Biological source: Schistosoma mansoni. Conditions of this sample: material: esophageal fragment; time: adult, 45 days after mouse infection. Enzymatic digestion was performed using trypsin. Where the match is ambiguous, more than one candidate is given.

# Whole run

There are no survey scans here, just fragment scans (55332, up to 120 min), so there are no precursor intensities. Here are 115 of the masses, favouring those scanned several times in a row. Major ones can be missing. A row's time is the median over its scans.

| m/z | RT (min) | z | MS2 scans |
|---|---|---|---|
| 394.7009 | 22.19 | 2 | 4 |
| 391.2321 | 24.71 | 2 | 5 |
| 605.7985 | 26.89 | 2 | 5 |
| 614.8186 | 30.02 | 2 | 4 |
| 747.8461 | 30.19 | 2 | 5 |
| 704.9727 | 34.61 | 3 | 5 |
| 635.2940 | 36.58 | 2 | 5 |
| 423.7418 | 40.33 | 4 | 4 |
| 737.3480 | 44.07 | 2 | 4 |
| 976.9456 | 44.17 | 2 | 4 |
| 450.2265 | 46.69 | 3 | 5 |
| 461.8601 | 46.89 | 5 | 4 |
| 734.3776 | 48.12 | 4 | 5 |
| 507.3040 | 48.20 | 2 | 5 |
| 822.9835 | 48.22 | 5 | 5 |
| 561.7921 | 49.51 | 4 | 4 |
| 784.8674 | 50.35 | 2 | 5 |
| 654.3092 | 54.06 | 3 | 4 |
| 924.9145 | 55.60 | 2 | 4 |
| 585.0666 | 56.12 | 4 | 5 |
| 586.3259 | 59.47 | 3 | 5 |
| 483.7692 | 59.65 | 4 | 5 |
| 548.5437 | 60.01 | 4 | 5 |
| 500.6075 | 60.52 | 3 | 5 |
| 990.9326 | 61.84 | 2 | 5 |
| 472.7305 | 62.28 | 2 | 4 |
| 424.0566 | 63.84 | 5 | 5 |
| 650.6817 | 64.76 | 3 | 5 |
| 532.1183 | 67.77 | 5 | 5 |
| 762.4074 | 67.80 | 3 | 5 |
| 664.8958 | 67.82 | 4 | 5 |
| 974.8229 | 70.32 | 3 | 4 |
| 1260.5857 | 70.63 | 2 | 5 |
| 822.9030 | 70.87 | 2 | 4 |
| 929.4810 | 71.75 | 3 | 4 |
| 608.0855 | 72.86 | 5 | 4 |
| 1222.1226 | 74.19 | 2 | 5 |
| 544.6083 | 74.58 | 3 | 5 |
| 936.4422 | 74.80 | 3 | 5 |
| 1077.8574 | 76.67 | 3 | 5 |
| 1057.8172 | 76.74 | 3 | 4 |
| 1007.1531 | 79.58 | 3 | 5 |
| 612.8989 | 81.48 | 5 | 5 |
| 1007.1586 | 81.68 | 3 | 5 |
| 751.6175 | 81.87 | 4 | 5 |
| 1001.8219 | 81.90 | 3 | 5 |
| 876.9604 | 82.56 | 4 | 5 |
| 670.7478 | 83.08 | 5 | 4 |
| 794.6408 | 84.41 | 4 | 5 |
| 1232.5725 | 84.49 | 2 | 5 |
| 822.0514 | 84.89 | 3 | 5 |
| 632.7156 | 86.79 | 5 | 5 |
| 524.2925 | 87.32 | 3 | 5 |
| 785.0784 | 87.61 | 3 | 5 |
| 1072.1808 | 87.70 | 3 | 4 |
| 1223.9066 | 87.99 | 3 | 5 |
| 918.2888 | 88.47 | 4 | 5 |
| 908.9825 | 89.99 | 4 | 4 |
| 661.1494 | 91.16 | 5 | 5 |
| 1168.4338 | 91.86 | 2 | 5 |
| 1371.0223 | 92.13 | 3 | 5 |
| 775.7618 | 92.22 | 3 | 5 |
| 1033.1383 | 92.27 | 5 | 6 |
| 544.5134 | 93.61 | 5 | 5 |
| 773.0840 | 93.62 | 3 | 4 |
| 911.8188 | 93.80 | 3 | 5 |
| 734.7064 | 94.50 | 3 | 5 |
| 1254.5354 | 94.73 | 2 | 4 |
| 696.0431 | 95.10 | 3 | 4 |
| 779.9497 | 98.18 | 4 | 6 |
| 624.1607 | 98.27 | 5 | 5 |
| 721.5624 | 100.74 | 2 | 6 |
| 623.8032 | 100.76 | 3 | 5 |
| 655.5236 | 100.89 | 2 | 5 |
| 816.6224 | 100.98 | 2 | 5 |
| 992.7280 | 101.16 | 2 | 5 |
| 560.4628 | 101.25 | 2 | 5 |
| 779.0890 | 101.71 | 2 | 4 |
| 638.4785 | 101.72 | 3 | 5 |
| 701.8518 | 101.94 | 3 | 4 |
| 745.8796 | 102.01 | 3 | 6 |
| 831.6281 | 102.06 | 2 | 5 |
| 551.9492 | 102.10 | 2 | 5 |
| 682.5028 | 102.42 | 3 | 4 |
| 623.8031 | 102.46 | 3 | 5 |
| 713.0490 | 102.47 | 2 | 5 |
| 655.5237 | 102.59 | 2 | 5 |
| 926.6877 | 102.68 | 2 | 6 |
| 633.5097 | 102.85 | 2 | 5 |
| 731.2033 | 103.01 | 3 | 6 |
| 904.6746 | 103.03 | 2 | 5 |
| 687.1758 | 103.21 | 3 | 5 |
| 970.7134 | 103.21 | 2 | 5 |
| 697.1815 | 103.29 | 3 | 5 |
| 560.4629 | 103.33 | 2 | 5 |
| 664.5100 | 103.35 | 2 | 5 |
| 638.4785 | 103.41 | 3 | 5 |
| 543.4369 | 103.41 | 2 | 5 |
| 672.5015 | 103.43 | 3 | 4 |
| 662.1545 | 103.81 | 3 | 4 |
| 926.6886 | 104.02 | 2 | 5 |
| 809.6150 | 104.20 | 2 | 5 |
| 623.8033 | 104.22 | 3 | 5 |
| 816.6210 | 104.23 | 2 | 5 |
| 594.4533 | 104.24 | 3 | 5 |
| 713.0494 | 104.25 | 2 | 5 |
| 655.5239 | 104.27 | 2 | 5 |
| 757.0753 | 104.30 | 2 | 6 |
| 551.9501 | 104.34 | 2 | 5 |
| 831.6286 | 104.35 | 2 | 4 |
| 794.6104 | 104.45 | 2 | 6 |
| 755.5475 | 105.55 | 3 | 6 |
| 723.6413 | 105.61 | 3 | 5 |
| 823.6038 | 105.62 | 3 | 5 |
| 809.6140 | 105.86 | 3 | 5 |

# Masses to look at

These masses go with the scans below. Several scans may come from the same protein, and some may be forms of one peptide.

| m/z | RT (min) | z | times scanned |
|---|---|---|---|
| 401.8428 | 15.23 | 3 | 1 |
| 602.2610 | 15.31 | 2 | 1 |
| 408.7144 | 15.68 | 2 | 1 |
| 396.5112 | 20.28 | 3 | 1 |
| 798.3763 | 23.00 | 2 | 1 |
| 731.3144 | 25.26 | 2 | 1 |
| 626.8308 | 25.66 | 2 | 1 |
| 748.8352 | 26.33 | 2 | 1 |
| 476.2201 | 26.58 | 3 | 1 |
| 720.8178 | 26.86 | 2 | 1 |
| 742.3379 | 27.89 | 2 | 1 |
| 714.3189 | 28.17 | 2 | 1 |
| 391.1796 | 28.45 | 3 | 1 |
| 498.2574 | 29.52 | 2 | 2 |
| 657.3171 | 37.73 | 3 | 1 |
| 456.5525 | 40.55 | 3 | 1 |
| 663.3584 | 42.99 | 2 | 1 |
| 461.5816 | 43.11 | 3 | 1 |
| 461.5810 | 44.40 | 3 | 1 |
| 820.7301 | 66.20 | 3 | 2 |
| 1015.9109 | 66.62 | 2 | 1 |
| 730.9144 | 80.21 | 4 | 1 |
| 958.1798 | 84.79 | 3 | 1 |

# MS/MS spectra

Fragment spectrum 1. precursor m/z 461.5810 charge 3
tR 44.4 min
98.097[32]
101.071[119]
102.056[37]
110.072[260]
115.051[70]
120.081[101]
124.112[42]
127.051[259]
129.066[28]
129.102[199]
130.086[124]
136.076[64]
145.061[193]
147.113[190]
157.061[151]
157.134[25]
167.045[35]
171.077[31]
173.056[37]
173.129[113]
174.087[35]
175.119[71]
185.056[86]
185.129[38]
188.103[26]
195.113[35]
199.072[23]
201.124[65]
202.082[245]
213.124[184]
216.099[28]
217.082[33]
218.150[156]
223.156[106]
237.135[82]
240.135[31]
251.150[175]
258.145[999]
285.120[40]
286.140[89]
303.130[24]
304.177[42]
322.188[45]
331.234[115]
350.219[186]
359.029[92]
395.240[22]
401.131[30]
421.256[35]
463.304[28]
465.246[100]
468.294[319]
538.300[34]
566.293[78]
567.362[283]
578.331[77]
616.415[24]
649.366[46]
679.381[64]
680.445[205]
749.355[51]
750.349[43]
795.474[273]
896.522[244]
Sequence: [Carbamidomethyl]-DLSNTDLVHIAK
Conf.: strong
Protein: 14-3-3 protein homolog 1 (Q26540)
Annotation: 110.072 immonium H | 129.102 y1-H2O | 130.086 y1-NH3 | 145.061 a1 | 147.113 y1 | 157.134 int IA-CO | 173.056 b1 | 174.087 int SN-CO | 185.129 int IA | 188.103 int NT-CO | 199.072 int TD-H2O | 201.124 y2-NH3 | 202.082 int SN | 216.099 int NT | 217.082 int TD | 218.150 y2 | 223.156 int HI-CO | 237.135 int VH | 251.150 int HI | 258.145 a2 | 285.120 int SNT-H2O | 286.140 b2 | 303.130 int SNT | 322.188 int HIA | 331.234 y3 | 350.219 int LVH | 421.256 int VHIA | 463.304 int LVHI | 465.246 int DLVH | 468.294 y4 | 567.362 y5 | 680.445 y6 | 795.474 y7 | 896.522 y8

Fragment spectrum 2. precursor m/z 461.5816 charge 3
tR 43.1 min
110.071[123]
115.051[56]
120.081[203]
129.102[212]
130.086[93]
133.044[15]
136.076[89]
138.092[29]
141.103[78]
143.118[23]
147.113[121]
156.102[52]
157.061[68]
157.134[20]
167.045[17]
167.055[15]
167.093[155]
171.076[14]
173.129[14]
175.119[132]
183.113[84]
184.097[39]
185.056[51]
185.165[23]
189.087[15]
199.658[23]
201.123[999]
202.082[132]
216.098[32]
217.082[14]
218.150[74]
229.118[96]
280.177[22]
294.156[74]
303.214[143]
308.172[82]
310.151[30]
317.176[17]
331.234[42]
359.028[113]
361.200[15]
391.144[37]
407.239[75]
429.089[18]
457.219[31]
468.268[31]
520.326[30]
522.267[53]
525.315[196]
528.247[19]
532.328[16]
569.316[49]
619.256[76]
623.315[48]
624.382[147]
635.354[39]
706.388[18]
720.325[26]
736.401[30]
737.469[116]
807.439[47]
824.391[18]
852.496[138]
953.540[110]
Same precursor as scan 1. A modification may sit on another residue here, which would move the fragments between the two sites. Recurring here: that scan's y1, y2 and y3.
Sequence: DLSNTDLVH[Carbamidomethyl]IAK
Conf.: strong
Protein: 14-3-3 protein homolog 1 (Q26540)
Annotation: 110.071 immonium H | 129.102 y1-H2O | 130.086 y1-NH3 | 147.113 y1 | 189.087 int TD-CO | 201.123 a2 | 202.082 int SN | 216.098 int NT | 217.082 int TD | 218.150 y2 | 229.118 b2 | 280.177 int H[Carbamidomethyl]I-CO | 294.156 int VH[Carbamidomethyl] | 308.172 int H[Carbamidomethyl]I | 331.234 y3 | 407.239 int LVH[Carbamidomethyl] | 468.268 y8-H2O(2+) | 520.326 int LVH[Carbamidomethyl]I | 522.267 int DLVH[Carbamidomethyl] | 525.315 y4 | 624.382 y5 | 737.469 y6 | 852.496 y7 | 953.540 y8

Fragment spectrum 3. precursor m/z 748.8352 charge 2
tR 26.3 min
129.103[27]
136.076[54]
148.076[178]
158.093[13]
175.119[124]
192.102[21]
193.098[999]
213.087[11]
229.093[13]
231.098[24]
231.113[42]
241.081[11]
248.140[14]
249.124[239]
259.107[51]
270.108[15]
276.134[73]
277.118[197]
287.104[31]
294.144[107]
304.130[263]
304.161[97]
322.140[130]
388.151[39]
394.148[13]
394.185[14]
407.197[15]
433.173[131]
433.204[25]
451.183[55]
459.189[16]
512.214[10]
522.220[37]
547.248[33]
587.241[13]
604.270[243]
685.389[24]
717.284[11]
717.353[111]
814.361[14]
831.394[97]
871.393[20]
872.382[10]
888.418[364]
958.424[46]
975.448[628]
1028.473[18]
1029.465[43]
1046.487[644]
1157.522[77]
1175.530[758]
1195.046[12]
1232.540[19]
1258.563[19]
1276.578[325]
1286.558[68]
Sequence: [Carbamidomethyl]-YTEASGNLGNEER
Conf.: moderate
Protein: 14-3-3 protein homolog 1 (Q26540), if the peptide is right
Annotation: 136.076 immonium Y | 158.093 y1-NH3 | 175.119 y1 | 193.098 a1 | 213.087 int TE-H2O | 231.098 int TE | 294.144 a2 | 304.130 b2-H2O | 304.161 y2 | 322.140 b2 | 407.197 y7-H2O(2+) | 433.173 b3-H2O | 433.204 y3 | 451.183 b3 | 522.220 b4 | 547.248 y4 | 587.241 y5-NH3 | 604.270 y5 | 717.353 y6 | 831.394 y7 | 871.393 y8-NH3 | 888.418 y8 | 958.424 y9-NH3 | 975.448 y9 | 1028.473 y10-H2O | 1029.465 y10-NH3 | 1046.487 y10 | 1157.522 y11-H2O | 1175.530 y11 | 1258.563 y12-H2O | 1276.578 y12

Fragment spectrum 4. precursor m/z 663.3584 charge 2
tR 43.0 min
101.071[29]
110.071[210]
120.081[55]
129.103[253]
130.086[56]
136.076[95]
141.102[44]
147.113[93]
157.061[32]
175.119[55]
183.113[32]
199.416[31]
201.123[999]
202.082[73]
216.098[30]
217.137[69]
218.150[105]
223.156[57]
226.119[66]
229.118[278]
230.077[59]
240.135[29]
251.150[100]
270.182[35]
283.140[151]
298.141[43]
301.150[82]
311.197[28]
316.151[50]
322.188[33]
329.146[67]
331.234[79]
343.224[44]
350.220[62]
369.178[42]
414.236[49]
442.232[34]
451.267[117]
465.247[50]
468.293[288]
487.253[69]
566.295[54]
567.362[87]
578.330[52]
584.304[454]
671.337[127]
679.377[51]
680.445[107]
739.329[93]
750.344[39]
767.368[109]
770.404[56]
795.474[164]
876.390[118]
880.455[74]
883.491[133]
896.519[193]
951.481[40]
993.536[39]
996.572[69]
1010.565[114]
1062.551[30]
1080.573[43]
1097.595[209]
Relative to scan 1, this peptide measures about 57.02 Da lighter. The peaks in common include that scan's y1, y2, y3, y4, y5, y6, y7 and y8. Shifted by that mass: scan 1's b2 to 229.118.
Sequence: DLSNTDLVHIAK
Conf.: very strong
Protein: 14-3-3 protein homolog 1 (Q26540)
Annotation: 110.071 immonium H | 129.103 y1-H2O | 130.086 y1-NH3 | 147.113 y1 | 201.123 a2 | 202.082 int SN | 216.098 int NT | 218.150 y2 | 223.156 int HI-CO | 229.118 b2 | 251.150 int HI | 298.141 b3-H2O | 316.151 b3 | 322.188 int HIA | 331.234 y3 | 350.220 int LVH | 451.267 y4-NH3 | 465.247 int DLVH | 468.293 y4 | 567.362 y5 | 680.445 y6 | 795.474 y7 | 896.519 y8 | 993.536 y9-NH3 | 1010.565 y9 | 1080.573 y10-NH3 | 1097.595 y10

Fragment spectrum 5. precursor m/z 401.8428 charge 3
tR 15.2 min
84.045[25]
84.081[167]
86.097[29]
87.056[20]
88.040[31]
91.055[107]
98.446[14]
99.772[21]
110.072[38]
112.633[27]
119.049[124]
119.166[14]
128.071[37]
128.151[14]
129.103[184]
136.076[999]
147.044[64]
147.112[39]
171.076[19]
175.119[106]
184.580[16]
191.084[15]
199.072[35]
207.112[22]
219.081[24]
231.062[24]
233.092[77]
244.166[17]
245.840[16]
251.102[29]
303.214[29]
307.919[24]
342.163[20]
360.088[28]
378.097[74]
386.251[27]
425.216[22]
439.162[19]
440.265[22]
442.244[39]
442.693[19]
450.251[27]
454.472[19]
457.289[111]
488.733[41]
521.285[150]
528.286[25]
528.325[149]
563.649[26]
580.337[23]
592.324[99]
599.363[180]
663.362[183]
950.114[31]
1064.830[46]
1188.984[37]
Sequence: YDDM[Oxidation]AAAM[Oxidation]KR
Conf.: very strong
Protein: 14-3-3 protein homolog 1 (Q26540)
Annotation: 84.081 immonium K-NH3 | 88.040 immonium D | 136.076 immonium Y | 175.119 y1 | 191.084 int M[Oxidation]A-CO | 219.081 int M[Oxidation]A | 231.062 int DD | 251.102 a2 | 303.214 y2 | 378.097 int DDM[Oxidation] | 386.251 y3-CH4SO | 450.251 y3 | 457.289 y4-CH4SO | 521.285 y4 | 528.325 y5-CH4SO | 592.324 y5 | 599.363 y6-CH4SO | 663.362 y6

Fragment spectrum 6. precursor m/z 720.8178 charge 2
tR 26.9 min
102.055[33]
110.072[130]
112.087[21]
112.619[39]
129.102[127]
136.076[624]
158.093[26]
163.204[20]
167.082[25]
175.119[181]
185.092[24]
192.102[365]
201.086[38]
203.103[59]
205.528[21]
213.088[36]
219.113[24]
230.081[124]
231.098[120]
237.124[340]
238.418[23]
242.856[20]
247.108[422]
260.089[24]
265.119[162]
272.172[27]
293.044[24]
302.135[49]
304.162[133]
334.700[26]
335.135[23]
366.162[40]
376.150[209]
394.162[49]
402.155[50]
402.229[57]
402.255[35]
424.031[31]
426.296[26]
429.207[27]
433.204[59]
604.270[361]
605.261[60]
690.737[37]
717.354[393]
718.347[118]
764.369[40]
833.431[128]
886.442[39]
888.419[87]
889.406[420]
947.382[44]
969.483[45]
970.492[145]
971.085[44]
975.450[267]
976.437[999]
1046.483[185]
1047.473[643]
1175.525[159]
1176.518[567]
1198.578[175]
Sequence: YTEASGN[Deamidated]LGNEER
Conf.: very strong
Protein: 14-3-3 protein homolog 1 (Q26540)
Annotation: 102.055 immonium E | 112.087 immonium R-NH3 | 136.076 immonium Y | 158.093 y1-NH3 | 175.119 y1 | 201.086 int EA | 203.103 int TE-CO | 213.088 int TE-H2O | 231.098 int TE | 237.124 a2 | 247.108 b2-H2O | 260.089 int SGN[Deamidated] | 265.119 b2 | 302.135 int TEA | 304.162 y2 | 376.150 b3-H2O | 394.162 b3 | 433.204 y3 | 604.270 y5 | 717.354 y6 | 889.406 y8 | 976.437 y9 | 1047.473 y10 | 1176.518 y11

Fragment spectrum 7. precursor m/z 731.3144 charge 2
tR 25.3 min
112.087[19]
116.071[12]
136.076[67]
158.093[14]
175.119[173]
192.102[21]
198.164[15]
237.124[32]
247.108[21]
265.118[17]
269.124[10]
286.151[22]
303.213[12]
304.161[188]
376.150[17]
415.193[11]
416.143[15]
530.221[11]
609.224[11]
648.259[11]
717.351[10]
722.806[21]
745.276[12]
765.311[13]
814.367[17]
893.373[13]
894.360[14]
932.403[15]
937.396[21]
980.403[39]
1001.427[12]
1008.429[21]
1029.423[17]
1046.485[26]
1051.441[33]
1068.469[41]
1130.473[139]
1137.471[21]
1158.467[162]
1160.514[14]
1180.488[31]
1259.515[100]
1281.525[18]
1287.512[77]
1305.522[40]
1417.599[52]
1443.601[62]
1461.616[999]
Compared with scan 6, this peptide measures about 20.99 Da heavier. The peaks in common include that scan's b2, y1, y2 and y6.
Sequence: YTEASGNLGNEER, carrying a sodium ion in place of a proton (+21.982 Da) at an undetermined site
Conf.: strong
Protein: 14-3-3 protein homolog 1 (Q26540)
Annotation: 112.087 immonium R-NH3 | 136.076 immonium Y | 158.093 y1-NH3 | 175.119 y1 | 237.124 a2 | 247.108 b2-H2O | 265.118 b2 | 286.151 y2-H2O | 304.161 y2 | 415.193 y3-H2O | 416.143 b3 | 530.221 y4-NH3 | 717.351 y6 | 722.806 precursor-NH3(2+) | 745.276 b7 | 814.367 y7-NH3 | 1001.427 a10 | 1029.423 b10 | 1046.485 y10 | 1130.473 a11 | 1158.467 b11 | 1180.488 y11-NH3 | 1259.515 a12 | 1281.525 y12-NH3 | 1287.512 b12 | 1461.616 precursor

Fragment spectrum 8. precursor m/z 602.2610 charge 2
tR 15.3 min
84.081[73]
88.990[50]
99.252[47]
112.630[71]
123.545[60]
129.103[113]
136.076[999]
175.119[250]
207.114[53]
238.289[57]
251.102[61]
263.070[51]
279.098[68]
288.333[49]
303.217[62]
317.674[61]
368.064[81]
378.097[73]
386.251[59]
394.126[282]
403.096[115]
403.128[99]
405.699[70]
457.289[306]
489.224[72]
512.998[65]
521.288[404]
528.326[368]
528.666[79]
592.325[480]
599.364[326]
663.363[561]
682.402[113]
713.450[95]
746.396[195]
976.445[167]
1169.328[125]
Same neutral mass as scan 5, in a different charge state and at about the same time. Shared peaks include scan 5's y1, y2, y4, y5 and y6.
Sequence: YDDM[Oxidation]AAAM[Oxidation]KR
Conf.: very strong
Protein: 14-3-3 protein homolog 1 (Q26540)
Annotation: 84.081 immonium K-NH3 | 136.076 immonium Y | 175.119 y1 | 251.102 a2 | 263.070 int DM[Oxidation] | 279.098 b2 | 303.217 y2 | 378.097 int DDM[Oxidation] | 386.251 y3-CH4SO | 394.126 b3 | 405.699 y7(2+) | 457.289 y4-CH4SO | 521.288 y4 | 528.326 y5-CH4SO | 592.325 y5 | 599.364 y6-CH4SO | 663.363 y6 | 746.396 y7-CH4SO

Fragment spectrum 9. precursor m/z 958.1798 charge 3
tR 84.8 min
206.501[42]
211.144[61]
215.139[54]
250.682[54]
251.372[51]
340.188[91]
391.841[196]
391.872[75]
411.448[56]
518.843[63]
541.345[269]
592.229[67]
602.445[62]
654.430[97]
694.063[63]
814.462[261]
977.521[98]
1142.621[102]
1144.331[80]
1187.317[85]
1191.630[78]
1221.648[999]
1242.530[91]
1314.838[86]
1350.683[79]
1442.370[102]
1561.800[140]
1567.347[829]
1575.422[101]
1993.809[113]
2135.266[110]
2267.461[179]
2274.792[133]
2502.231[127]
Sequence: ALLTAIELEQTEPIEPFYC[Carbamidomethyl]LPLGVR
Conf.: strong
Protein: Tetratricopeptide repeat protein, tpr, putative (A0A3Q0KHI1)
Annotation: 340.188 int EPI | 541.345 y5 | 654.430 y6 | 814.462 y7 | 977.521 y8 | 1221.648 y10 | 1350.683 y11

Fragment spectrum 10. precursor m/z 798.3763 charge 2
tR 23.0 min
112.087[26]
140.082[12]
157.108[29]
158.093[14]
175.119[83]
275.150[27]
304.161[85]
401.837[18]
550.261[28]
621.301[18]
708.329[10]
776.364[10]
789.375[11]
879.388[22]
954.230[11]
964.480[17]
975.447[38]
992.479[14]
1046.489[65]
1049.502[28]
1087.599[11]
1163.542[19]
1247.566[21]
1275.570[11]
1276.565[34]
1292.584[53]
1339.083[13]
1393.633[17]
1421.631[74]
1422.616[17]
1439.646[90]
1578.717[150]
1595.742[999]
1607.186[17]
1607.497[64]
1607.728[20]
Compared with scan 7, the neutral mass is about 134.12 Da heavier. Recurring here: that scan's y1, y2 and y10. Shifted by that mass: scan 7's b3 to 550.261 (b4 here), b7 to 879.388 (b8 here), b10 to 1163.542 (b11 here), b11 to 1292.584 (b12 here), b12 to 1421.631 (b13 here).
Sequence: RYTEASGNLGNEER
Conf.: very strong
Protein: 14-3-3 protein homolog 1 (Q26540)
Annotation: 112.087 immonium R-NH3 | 157.108 y1-H2O | 158.093 y1-NH3 | 175.119 y1 | 304.161 y2 | 550.261 b4 | 621.301 b5 | 708.329 b6 | 789.375 precursor-H2O(2+) | 879.388 b8 | 964.480 a9 | 975.447 y9 | 992.479 b9 | 1046.489 y10 | 1049.502 b10 | 1163.542 b11 | 1275.570 b12-NH3 | 1276.565 y12 | 1292.584 b12 | 1393.633 a13 | 1421.631 b13 | 1422.616 y13-NH3 | 1439.646 y13 | 1595.742 precursor

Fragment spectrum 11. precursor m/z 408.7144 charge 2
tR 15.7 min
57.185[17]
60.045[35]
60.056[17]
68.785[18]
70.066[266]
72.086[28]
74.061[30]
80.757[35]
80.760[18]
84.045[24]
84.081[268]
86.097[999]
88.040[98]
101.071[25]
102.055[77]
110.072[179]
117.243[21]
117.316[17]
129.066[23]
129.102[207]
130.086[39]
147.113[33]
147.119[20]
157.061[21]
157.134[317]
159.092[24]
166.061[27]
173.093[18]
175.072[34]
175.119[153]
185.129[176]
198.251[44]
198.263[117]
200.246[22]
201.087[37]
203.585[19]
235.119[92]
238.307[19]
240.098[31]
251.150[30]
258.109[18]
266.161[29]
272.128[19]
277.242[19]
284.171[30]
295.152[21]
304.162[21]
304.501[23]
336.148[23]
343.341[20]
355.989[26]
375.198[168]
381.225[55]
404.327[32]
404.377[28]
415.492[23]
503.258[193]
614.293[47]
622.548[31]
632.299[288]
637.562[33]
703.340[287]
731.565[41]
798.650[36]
Sequence: LAEQAER
Conf.: very strong
Protein: 14-3-3 protein homolog 1 (Q26540)
Annotation: 84.045 immonium E-H2O | 86.097 immonium L/I | 101.071 immonium Q | 102.055 immonium E | 157.134 a2 | 173.093 int AE-CO | 175.119 y1 | 185.129 b2 | 201.087 int AE | 240.098 int EQ-H2O | 258.109 int EQ | 304.162 y2 | 375.198 y3 | 503.258 y4 | 614.293 y5-H2O | 632.299 y5 | 703.340 y6

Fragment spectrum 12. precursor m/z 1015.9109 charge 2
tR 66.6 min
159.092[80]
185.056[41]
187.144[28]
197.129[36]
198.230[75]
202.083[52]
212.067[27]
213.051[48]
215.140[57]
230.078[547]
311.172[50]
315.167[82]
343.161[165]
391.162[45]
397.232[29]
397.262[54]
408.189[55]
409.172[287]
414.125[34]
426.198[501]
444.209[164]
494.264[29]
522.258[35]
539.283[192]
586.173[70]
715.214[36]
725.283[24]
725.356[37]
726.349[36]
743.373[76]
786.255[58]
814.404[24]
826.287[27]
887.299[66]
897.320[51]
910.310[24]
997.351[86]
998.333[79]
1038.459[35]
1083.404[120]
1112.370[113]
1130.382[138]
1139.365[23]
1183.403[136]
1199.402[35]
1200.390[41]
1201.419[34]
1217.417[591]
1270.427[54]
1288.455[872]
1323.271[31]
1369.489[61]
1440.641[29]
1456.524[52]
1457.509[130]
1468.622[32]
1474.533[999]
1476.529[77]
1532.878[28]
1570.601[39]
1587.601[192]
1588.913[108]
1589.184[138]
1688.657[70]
Sequence: DNLTLWASDQTAEGDGNDS and a sodium ion in place of a proton (+21.982 Da), position not fixed by the fragments
Conf.: strong
Protein: a variant or close relative of 14-3-3 protein homolog 1 (Q26540)
Annotation: 159.092 immonium W | 187.144 int LT-CO | 197.129 int LT-H2O | 202.083 a2 | 212.067 b2-H2O | 213.051 b2-NH3 | 215.140 int LT | 230.078 b2 | 315.167 a3 | 343.161 b3 | 414.125 y4 | 426.198 b4-H2O | 444.209 b4 | 539.283 b5-H2O | 586.173 y6 | 715.214 y7 | 725.356 b6-H2O | 726.349 b6-NH3 | 743.373 b6 | 786.255 y8 | 814.404 b7 | 887.299 y9 | 997.351 y10-H2O | 998.333 y10-NH3 | 1112.370 y11-H2O | 1130.382 y11 | 1199.402 y12-H2O | 1200.390 y12-NH3 | 1217.417 y12 | 1288.455 y13 | 1456.524 y14-H2O | 1457.509 y14-NH3 | 1474.533 y14 | 1570.601 y15-NH3 | 1688.657 y16

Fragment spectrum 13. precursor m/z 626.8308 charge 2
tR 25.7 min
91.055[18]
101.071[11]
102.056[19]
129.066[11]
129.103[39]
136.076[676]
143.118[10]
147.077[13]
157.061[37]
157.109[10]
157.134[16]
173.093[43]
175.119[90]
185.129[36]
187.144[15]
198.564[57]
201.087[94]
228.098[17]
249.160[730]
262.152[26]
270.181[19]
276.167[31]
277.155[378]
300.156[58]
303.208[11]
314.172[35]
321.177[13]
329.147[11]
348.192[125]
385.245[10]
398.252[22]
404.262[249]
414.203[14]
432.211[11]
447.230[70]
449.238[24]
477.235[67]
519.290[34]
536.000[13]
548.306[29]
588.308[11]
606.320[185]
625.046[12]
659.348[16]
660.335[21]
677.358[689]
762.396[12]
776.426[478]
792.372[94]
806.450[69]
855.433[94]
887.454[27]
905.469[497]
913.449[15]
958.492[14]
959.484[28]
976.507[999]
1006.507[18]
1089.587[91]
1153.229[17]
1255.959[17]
Sequence: YLAEVASDKTR
Conf.: very strong
Protein: a variant or close relative of 14-3-3 protein homolog 1 (Q26540)
Annotation: 102.056 immonium E | 136.076 immonium Y | 157.109 y1-H2O | 157.134 int LA-CO | 173.093 int AE-CO | 175.119 y1 | 185.129 int LA | 201.087 int AE | 249.160 a2 | 276.167 y2 | 277.155 b2 | 300.156 int AEV | 314.172 int LAE | 348.192 b3 | 404.262 y3 | 432.211 int SDKT | 449.238 a4 | 477.235 b4 | 519.290 y4 | 588.308 y5-H2O | 606.320 y5 | 659.348 y6-H2O | 660.335 y6-NH3 | 677.358 y6 | 776.426 y7 | 887.454 y8-H2O | 905.469 y8 | 958.492 y9-H2O | 959.484 b9-H2O | 976.507 y9 | 1089.587 y10

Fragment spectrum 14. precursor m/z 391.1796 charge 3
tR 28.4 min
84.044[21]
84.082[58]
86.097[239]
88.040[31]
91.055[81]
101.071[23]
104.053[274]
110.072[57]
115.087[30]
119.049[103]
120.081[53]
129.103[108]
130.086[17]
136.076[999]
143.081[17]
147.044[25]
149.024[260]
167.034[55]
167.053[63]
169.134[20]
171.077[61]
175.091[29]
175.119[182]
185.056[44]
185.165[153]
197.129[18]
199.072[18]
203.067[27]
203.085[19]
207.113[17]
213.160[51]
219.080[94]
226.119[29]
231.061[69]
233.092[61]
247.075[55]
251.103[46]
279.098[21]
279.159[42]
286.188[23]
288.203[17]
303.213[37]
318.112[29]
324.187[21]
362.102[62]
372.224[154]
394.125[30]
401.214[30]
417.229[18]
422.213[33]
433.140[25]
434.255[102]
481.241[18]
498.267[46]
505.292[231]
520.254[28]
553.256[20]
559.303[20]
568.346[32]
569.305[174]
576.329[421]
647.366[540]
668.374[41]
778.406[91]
Relative to scan 8, this peptide measures about 31.99 Da lighter. Recurring here: that scan's b2, b3, y1 and y2.
Sequence: YDDMAAAMKR
Conf.: very strong
Protein: 14-3-3 protein homolog 1 (Q26540)
Annotation: 84.082 immonium K-NH3 | 88.040 immonium D | 104.053 immonium M | 115.087 int AA-CO | 136.076 immonium Y | 143.081 int AA | 175.091 int MA-CO | 175.119 y1 | 203.067 int DD-CO | 203.085 int MA | 219.080 int DM-CO | 231.061 int DD | 247.075 int DM | 251.103 a2 | 279.098 b2 | 286.188 y2-NH3 | 303.213 y2 | 318.112 int DMA | 324.187 y6(2+) | 362.102 int DDM | 394.125 b3 | 417.229 y3-NH3 | 433.140 int DDMA | 434.255 y3 | 505.292 y4 | 559.303 y5-NH3 | 576.329 y5 | 647.366 y6 | 778.406 y7

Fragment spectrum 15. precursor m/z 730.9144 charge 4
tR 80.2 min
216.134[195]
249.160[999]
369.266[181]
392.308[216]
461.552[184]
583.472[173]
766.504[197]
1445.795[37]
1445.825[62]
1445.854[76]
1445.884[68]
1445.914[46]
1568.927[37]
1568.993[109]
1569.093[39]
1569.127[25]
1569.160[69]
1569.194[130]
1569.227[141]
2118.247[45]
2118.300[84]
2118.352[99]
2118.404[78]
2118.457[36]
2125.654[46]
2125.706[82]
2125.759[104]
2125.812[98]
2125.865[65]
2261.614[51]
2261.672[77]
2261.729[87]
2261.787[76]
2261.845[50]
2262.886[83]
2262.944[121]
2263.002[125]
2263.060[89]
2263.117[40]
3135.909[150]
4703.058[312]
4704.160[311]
Sequence: no reliable match

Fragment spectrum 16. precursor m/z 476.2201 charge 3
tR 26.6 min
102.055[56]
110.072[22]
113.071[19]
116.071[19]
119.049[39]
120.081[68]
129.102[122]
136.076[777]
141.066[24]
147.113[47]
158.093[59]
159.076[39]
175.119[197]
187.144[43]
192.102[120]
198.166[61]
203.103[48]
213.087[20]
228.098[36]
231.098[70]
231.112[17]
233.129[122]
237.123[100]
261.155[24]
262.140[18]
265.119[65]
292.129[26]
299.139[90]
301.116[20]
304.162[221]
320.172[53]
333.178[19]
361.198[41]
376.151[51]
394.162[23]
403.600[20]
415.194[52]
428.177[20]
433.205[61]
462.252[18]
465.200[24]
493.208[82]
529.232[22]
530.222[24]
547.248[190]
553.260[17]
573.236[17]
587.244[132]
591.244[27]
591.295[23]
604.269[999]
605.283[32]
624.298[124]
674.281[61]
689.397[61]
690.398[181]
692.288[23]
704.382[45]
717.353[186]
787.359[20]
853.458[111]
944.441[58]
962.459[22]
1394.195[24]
Sequence: YTEASGTLGNEER
Conf.: very strong
Protein: a variant or close relative of 14-3-3 protein homolog 1 (Q26540)
Annotation: 102.055 immonium E | 136.076 immonium Y | 141.066 int AS-H2O | 158.093 y1-NH3 | 159.076 int AS | 175.119 y1 | 203.103 int TE-CO | 213.087 int TE-H2O | 231.098 int TE | 237.123 a2 | 265.119 b2 | 301.116 int GNE | 304.162 y2 | 376.151 b3-H2O | 394.162 b3 | 415.194 y3-H2O | 433.205 y3 | 465.200 b4 | 529.232 y4-H2O | 530.222 y4-NH3 | 547.248 y4 | 587.244 y5-NH3 | 591.244 b6-H2O | 604.269 y5 | 692.288 b7-H2O | 717.353 y6 | 944.441 y9-H2O | 962.459 y9

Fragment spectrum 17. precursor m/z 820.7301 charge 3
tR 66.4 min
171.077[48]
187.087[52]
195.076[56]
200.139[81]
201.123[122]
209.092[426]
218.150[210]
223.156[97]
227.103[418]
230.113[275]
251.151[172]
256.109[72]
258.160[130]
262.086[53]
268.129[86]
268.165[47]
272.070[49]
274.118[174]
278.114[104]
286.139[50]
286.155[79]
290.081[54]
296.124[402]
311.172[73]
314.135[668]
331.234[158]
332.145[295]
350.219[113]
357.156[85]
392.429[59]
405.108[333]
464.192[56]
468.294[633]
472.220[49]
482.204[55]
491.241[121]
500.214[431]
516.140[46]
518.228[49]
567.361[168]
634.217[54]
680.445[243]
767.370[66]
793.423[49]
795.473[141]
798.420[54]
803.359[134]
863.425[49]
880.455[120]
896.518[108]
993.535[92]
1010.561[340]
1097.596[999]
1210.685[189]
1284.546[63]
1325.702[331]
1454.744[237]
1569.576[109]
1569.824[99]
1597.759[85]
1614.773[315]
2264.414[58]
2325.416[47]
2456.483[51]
Relative to scan 1, the neutral mass is about 1077.45 Da heavier. The peaks in common include that scan's y2, y3, y4, y5, y6, y7 and y8.
Sequence: [Acetyl]-TTSWVTQC[Carbamidomethyl]EDLSNTDLVHIAK
Conf.: very strong
Protein: a variant or close relative of 14-3-3 protein homolog 1 (Q26540)
Annotation: 200.139 y2-H2O | 201.123 y2-NH3 | 218.150 y2 | 223.156 int HI-CO | 227.103 b2-H2O | 230.113 int TQ | 251.151 int HI | 256.109 int SW-H2O | 258.160 int WV-CO | 262.086 int C[Carbamidomethyl]E-CO | 272.070 int C[Carbamidomethyl]E-H2O | 274.118 int SW | 286.155 int WV | 290.081 int C[Carbamidomethyl]E | 314.135 b3-H2O | 331.234 y3 | 332.145 b3 | 350.219 int LVH | 405.108 int C[Carbamidomethyl]ED | 468.294 y4 | 500.214 b4-H2O | 518.228 b4 | 567.361 y5 | 680.445 y6 | 795.473 y7 | 896.518 y8 | 993.535 y9-NH3 | 1010.561 y9 | 1097.596 y10 | 1210.685 y11 | 1325.702 y12 | 1454.744 y13 | 1597.759 y14-NH3 | 1614.773 y14

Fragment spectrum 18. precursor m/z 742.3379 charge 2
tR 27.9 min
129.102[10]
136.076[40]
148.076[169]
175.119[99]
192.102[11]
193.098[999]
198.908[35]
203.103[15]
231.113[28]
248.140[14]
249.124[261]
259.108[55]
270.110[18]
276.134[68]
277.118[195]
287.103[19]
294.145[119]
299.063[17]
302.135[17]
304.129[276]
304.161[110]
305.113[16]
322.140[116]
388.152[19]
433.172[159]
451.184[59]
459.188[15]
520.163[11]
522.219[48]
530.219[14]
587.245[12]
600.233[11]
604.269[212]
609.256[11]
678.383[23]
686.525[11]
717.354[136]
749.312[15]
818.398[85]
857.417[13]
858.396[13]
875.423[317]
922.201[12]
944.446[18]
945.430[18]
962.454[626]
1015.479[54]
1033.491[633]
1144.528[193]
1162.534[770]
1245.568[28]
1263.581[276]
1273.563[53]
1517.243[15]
Relative to scan 16, the neutral mass is about 57.02 Da heavier. Recurring here: scan 16's y1, y2, y5, y6 and y9. Moved by the same mass: scan 16's b2 to 322.140, b3 to 451.184, b4 to 522.219.
Sequence: [Carbamidomethyl]-YTEASGTLGNEER
Conf.: moderate
Protein: a variant or close relative of 14-3-3 protein homolog 1 (Q26540), if the peptide is right
Annotation: 136.076 immonium Y | 175.119 y1 | 193.098 a1 | 294.145 a2 | 302.135 int TEA | 304.129 b2-H2O | 304.161 y2 | 322.140 b2 | 433.172 b3-H2O | 451.184 b3 | 522.219 b4 | 530.219 y4-NH3 | 587.245 y5-NH3 | 604.269 y5 | 609.256 b5 | 717.354 y6 | 749.312 b7-H2O | 818.398 y7 | 857.417 y8-H2O | 858.396 y8-NH3 | 875.423 y8 | 944.446 y9-H2O | 945.430 y9-NH3 | 962.454 y9 | 1015.479 y10-H2O | 1033.491 y10 | 1144.528 y11-H2O | 1162.534 y11 | 1245.568 y12-H2O | 1263.581 y12

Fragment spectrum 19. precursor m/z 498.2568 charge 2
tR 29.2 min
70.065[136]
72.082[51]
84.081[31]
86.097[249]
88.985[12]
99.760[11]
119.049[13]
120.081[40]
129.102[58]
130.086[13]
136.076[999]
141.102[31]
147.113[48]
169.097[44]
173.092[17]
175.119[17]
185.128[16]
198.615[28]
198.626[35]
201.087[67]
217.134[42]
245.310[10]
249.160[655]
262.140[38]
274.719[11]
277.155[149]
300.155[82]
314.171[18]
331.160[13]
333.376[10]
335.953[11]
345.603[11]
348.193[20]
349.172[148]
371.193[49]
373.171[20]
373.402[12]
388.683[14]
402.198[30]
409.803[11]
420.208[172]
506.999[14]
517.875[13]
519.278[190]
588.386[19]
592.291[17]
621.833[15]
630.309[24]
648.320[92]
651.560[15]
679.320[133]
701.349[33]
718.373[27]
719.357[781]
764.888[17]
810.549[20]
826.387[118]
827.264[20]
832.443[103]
Relative to scan 13, the neutral mass is about 257.15 Da lighter. Shared peaks include that scan's b2 and b3. Shifted by that mass: that scan's y3 to 147.113 (y1 here), y4 to 262.140 (y2 here), y5 to 349.172 (y3 here), y6 to 420.208 (y4 here), y7 to 519.278 (y5 here).
Sequence: YLAEVASDK
Conf.: very strong
Protein: a variant or close relative of 14-3-3 protein homolog 1 (Q26540)
Annotation: 72.082 immonium V | 84.081 immonium K-NH3 | 86.097 immonium L/I | 129.102 y1-H2O | 130.086 y1-NH3 | 136.076 immonium Y | 147.113 y1 | 173.092 int AE-CO | 185.128 int LA | 201.087 int AE | 249.160 a2 | 262.140 y2 | 277.155 b2 | 300.155 int AEV | 314.171 int LAE | 331.160 y3-H2O | 348.193 b3 | 349.172 y3 | 371.193 int AEVA | 373.171 int VASD | 402.198 y4-H2O | 420.208 y4 | 519.278 y5 | 630.309 y6-H2O | 648.320 y6 | 701.349 y7-H2O | 719.357 y7 | 832.443 y8

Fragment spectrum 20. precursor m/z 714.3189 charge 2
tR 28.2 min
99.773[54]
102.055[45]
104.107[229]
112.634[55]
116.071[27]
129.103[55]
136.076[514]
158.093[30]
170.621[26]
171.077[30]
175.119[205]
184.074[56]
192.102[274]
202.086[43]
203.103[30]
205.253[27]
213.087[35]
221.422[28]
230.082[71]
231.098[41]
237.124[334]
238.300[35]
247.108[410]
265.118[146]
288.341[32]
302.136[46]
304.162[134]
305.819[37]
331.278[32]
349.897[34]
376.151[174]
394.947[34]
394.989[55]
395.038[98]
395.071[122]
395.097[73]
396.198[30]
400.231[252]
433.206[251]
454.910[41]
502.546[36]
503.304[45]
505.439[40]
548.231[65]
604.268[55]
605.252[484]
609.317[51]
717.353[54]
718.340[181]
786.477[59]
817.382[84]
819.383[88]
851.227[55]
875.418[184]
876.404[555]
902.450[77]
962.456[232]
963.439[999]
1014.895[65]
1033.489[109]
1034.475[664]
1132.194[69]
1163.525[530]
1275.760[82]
Compared with scan 16, this peptide measures about 0.98 Da heavier. Recurring here: scan 16's b2, y1, y2 and y3. Shifted by that mass: that scan's y4 to 548.231, y5 to 605.252, y6 to 718.340, y9 to 963.439.
Sequence: YTEASGTLGN[Deamidated]EER
Conf.: very strong
Protein: a variant or close relative of 14-3-3 protein homolog 1 (Q26540)
Annotation: 102.055 immonium E | 136.076 immonium Y | 158.093 y1-NH3 | 175.119 y1 | 203.103 int TE-CO | 213.087 int TE-H2O | 231.098 int TE | 237.124 a2 | 247.108 b2-H2O | 265.118 b2 | 302.136 int TEA | 304.162 y2 | 376.151 b3-H2O | 433.206 y3 | 548.231 y4 | 605.252 y5 | 718.340 y6 | 819.383 y7 | 876.404 y8 | 963.439 y9 | 1034.475 y10 | 1163.525 y11

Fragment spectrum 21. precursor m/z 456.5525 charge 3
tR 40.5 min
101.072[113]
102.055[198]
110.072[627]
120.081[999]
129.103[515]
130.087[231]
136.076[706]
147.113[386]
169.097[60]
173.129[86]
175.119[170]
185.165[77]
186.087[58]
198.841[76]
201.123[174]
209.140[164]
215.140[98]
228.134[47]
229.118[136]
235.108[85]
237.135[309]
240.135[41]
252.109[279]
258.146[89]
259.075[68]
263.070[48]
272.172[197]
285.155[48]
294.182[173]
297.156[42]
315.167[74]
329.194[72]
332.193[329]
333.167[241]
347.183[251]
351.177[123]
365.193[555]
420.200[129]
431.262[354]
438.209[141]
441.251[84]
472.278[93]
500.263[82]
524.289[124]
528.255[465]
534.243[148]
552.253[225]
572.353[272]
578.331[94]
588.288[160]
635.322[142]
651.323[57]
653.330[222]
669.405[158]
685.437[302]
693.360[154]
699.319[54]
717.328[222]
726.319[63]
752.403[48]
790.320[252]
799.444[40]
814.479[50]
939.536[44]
Sequence: HNIYM[Oxidation]DFVGQK
Conf.: very strong
Protein: Signal peptidase complex subunit 1 (A0A3Q0KBS6)
Annotation: 101.072 immonium Q | 110.072 immonium H | 120.081 immonium F | 129.103 y1-H2O | 130.087 y1-NH3 | 136.076 immonium Y | 147.113 y1 | 186.087 int GQ | 228.134 int NI | 252.109 b2 | 258.146 y2-NH3 | 263.070 int M[Oxidation]D | 285.155 int VGQ | 315.167 y3-NH3 | 332.193 y3 | 347.183 y6(2+) | 365.193 b3 | 431.262 y4 | 500.263 a4 | 528.255 b4 | 578.331 y5 | 693.360 y6 | 726.319 b6-CH4SO | 790.320 b6
Looks chimeric with: HVNSNVEM[Oxidation]FFK [z=3] - 237.135 b2 | 294.182 y2 | 351.177 b3 | 438.209 b4 | 441.251 y3 | 552.253 b5 | 588.288 y4 | 651.323 b6 | 717.328 y5

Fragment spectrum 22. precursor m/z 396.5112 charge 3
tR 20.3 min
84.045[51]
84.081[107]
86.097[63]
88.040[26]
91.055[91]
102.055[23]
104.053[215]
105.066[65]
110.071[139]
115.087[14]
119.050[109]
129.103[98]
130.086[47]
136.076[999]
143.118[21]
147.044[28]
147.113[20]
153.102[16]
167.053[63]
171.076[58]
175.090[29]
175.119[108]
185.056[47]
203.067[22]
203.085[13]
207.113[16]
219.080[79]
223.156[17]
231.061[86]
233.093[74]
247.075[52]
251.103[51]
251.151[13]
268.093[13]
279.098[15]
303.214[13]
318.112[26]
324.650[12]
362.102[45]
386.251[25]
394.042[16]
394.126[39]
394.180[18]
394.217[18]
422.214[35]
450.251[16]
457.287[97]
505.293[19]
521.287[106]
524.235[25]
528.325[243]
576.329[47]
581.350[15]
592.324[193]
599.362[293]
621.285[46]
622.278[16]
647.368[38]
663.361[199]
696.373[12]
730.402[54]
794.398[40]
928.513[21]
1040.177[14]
Compared with scan 5, the neutral mass is about 15.99 Da lighter. Shared peaks include scan 5's y1, y2, y3, y4, y5 and y6.
Sequence: YDDMAAAM[Oxidation]KR
Conf.: very strong
Protein: 14-3-3 protein homolog 1 (Q26540)
Annotation: 84.081 immonium K-NH3 | 88.040 immonium D | 104.053 immonium M | 136.076 immonium Y | 175.090 int MA-CO | 175.119 y1 | 203.067 int DD-CO | 203.085 int MA | 219.080 int AM[Oxidation] | 231.061 int DD | 247.075 int DM | 251.103 a2 | 279.098 b2 | 303.214 y2 | 318.112 int DMA | 362.102 int DDM | 386.251 y3-CH4SO | 394.126 b3 | 450.251 y3 | 457.287 y4-CH4SO | 521.287 y4 | 528.325 y5-CH4SO | 592.324 y5 | 599.362 y6-CH4SO | 663.361 y6 | 730.402 y7-CH4SO | 794.398 y7

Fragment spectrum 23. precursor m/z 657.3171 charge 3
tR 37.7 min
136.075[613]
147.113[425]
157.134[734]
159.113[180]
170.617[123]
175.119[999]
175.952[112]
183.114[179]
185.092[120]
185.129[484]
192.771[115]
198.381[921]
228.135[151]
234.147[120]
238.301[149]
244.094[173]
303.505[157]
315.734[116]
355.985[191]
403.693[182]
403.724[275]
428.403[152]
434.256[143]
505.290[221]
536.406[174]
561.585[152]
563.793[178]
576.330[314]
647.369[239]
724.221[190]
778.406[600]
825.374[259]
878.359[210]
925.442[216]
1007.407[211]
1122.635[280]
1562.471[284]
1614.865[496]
Sequence: LAEQAERYDDMAAAMKR at M+1
Conf.: strong
Protein: 14-3-3 protein homolog 1 (Q26540)
Annotation: 136.075 immonium Y | 157.134 a2 | 175.119 y1 | 185.129 b2 | 434.256 y3 | 505.290 y4 | 576.330 y5 | 647.369 y6 | 778.406 y7

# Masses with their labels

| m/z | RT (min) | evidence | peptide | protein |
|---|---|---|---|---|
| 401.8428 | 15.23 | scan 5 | YDDM[Oxidation]AAAM[Oxidation]KR | 14-3-3 protein homolog 1 (Q26540) |
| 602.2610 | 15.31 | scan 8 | YDDM[Oxidation]AAAM[Oxidation]KR | 14-3-3 protein homolog 1 (Q26540) |
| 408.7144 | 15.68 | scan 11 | LAEQAER | 14-3-3 protein homolog 1 (Q26540) |
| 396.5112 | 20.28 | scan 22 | YDDMAAAM[Oxidation]KR | 14-3-3 protein homolog 1 (Q26540) |
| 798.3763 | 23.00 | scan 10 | RYTEASGNLGNEER | 14-3-3 protein homolog 1 (Q26540) |
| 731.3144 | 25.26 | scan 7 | YTEASGNLGNEER + a sodium ion in place of a proton (+21.982 Da) (site open) | 14-3-3 protein homolog 1 (Q26540) |
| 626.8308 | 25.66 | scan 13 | YLAEVASDKTR | a variant or close relative of 14-3-3 protein homolog 1 (Q26540) |
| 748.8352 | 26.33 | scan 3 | [Carbamidomethyl]-YTEASGNLGNEER (uncertain) | 14-3-3 protein homolog 1 (Q26540), if the peptide is right |
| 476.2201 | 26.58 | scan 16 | YTEASGTLGNEER | a variant or close relative of 14-3-3 protein homolog 1 (Q26540) |
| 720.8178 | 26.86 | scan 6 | YTEASGN[Deamidated]LGNEER | 14-3-3 protein homolog 1 (Q26540) |
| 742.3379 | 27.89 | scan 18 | [Carbamidomethyl]-YTEASGTLGNEER (uncertain) | a variant or close relative of 14-3-3 protein homolog 1 (Q26540), if the peptide is right |
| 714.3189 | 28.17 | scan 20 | YTEASGTLGN[Deamidated]EER | a variant or close relative of 14-3-3 protein homolog 1 (Q26540) |
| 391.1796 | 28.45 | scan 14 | YDDMAAAMKR | 14-3-3 protein homolog 1 (Q26540) |
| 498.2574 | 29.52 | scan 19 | YLAEVASDK | a variant or close relative of 14-3-3 protein homolog 1 (Q26540) |
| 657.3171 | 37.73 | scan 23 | LAEQAERYDDMAAAMKR at M+1 | 14-3-3 protein homolog 1 (Q26540) |
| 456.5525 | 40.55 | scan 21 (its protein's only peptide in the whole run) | HNIYM[Oxidation]DFVGQK | Signal peptidase complex subunit 1 (A0A3Q0KBS6) (rests on one peptide) |
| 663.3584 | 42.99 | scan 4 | DLSNTDLVHIAK | 14-3-3 protein homolog 1 (Q26540) |
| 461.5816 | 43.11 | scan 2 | DLSNTDLVH[Carbamidomethyl]IAK | 14-3-3 protein homolog 1 (Q26540) |
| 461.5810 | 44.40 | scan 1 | [Carbamidomethyl]-DLSNTDLVHIAK | 14-3-3 protein homolog 1 (Q26540) |
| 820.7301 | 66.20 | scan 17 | [Acetyl]-TTSWVTQC[Carbamidomethyl]EDLSNTDLVHIAK | a variant or close relative of 14-3-3 protein homolog 1 (Q26540) |
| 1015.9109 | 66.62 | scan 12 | DNLTLWASDQTAEGDGNDS and a sodium ion in place of a proton (+21.982 Da), position not fixed by the fragments | a variant or close relative of 14-3-3 protein homolog 1 (Q26540) |
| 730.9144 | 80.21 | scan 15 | unlabelled | - |
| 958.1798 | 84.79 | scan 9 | ALLTAIELEQTEPIEPFYC[Carbamidomethyl]LPLGVR | Tetratricopeptide repeat protein, tpr, putative (A0A3Q0KHI1) |

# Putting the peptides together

- Scans 1, 2, 4, 5, 6, 7, 8, 10, 11, 12, 13, 14, 16, 17, 19, 20, 22 and 23: 11 peptides of 14-3-3 protein homolog 1 (Q26540) or of its close relatives. Scans 3 and 18 may belong here too.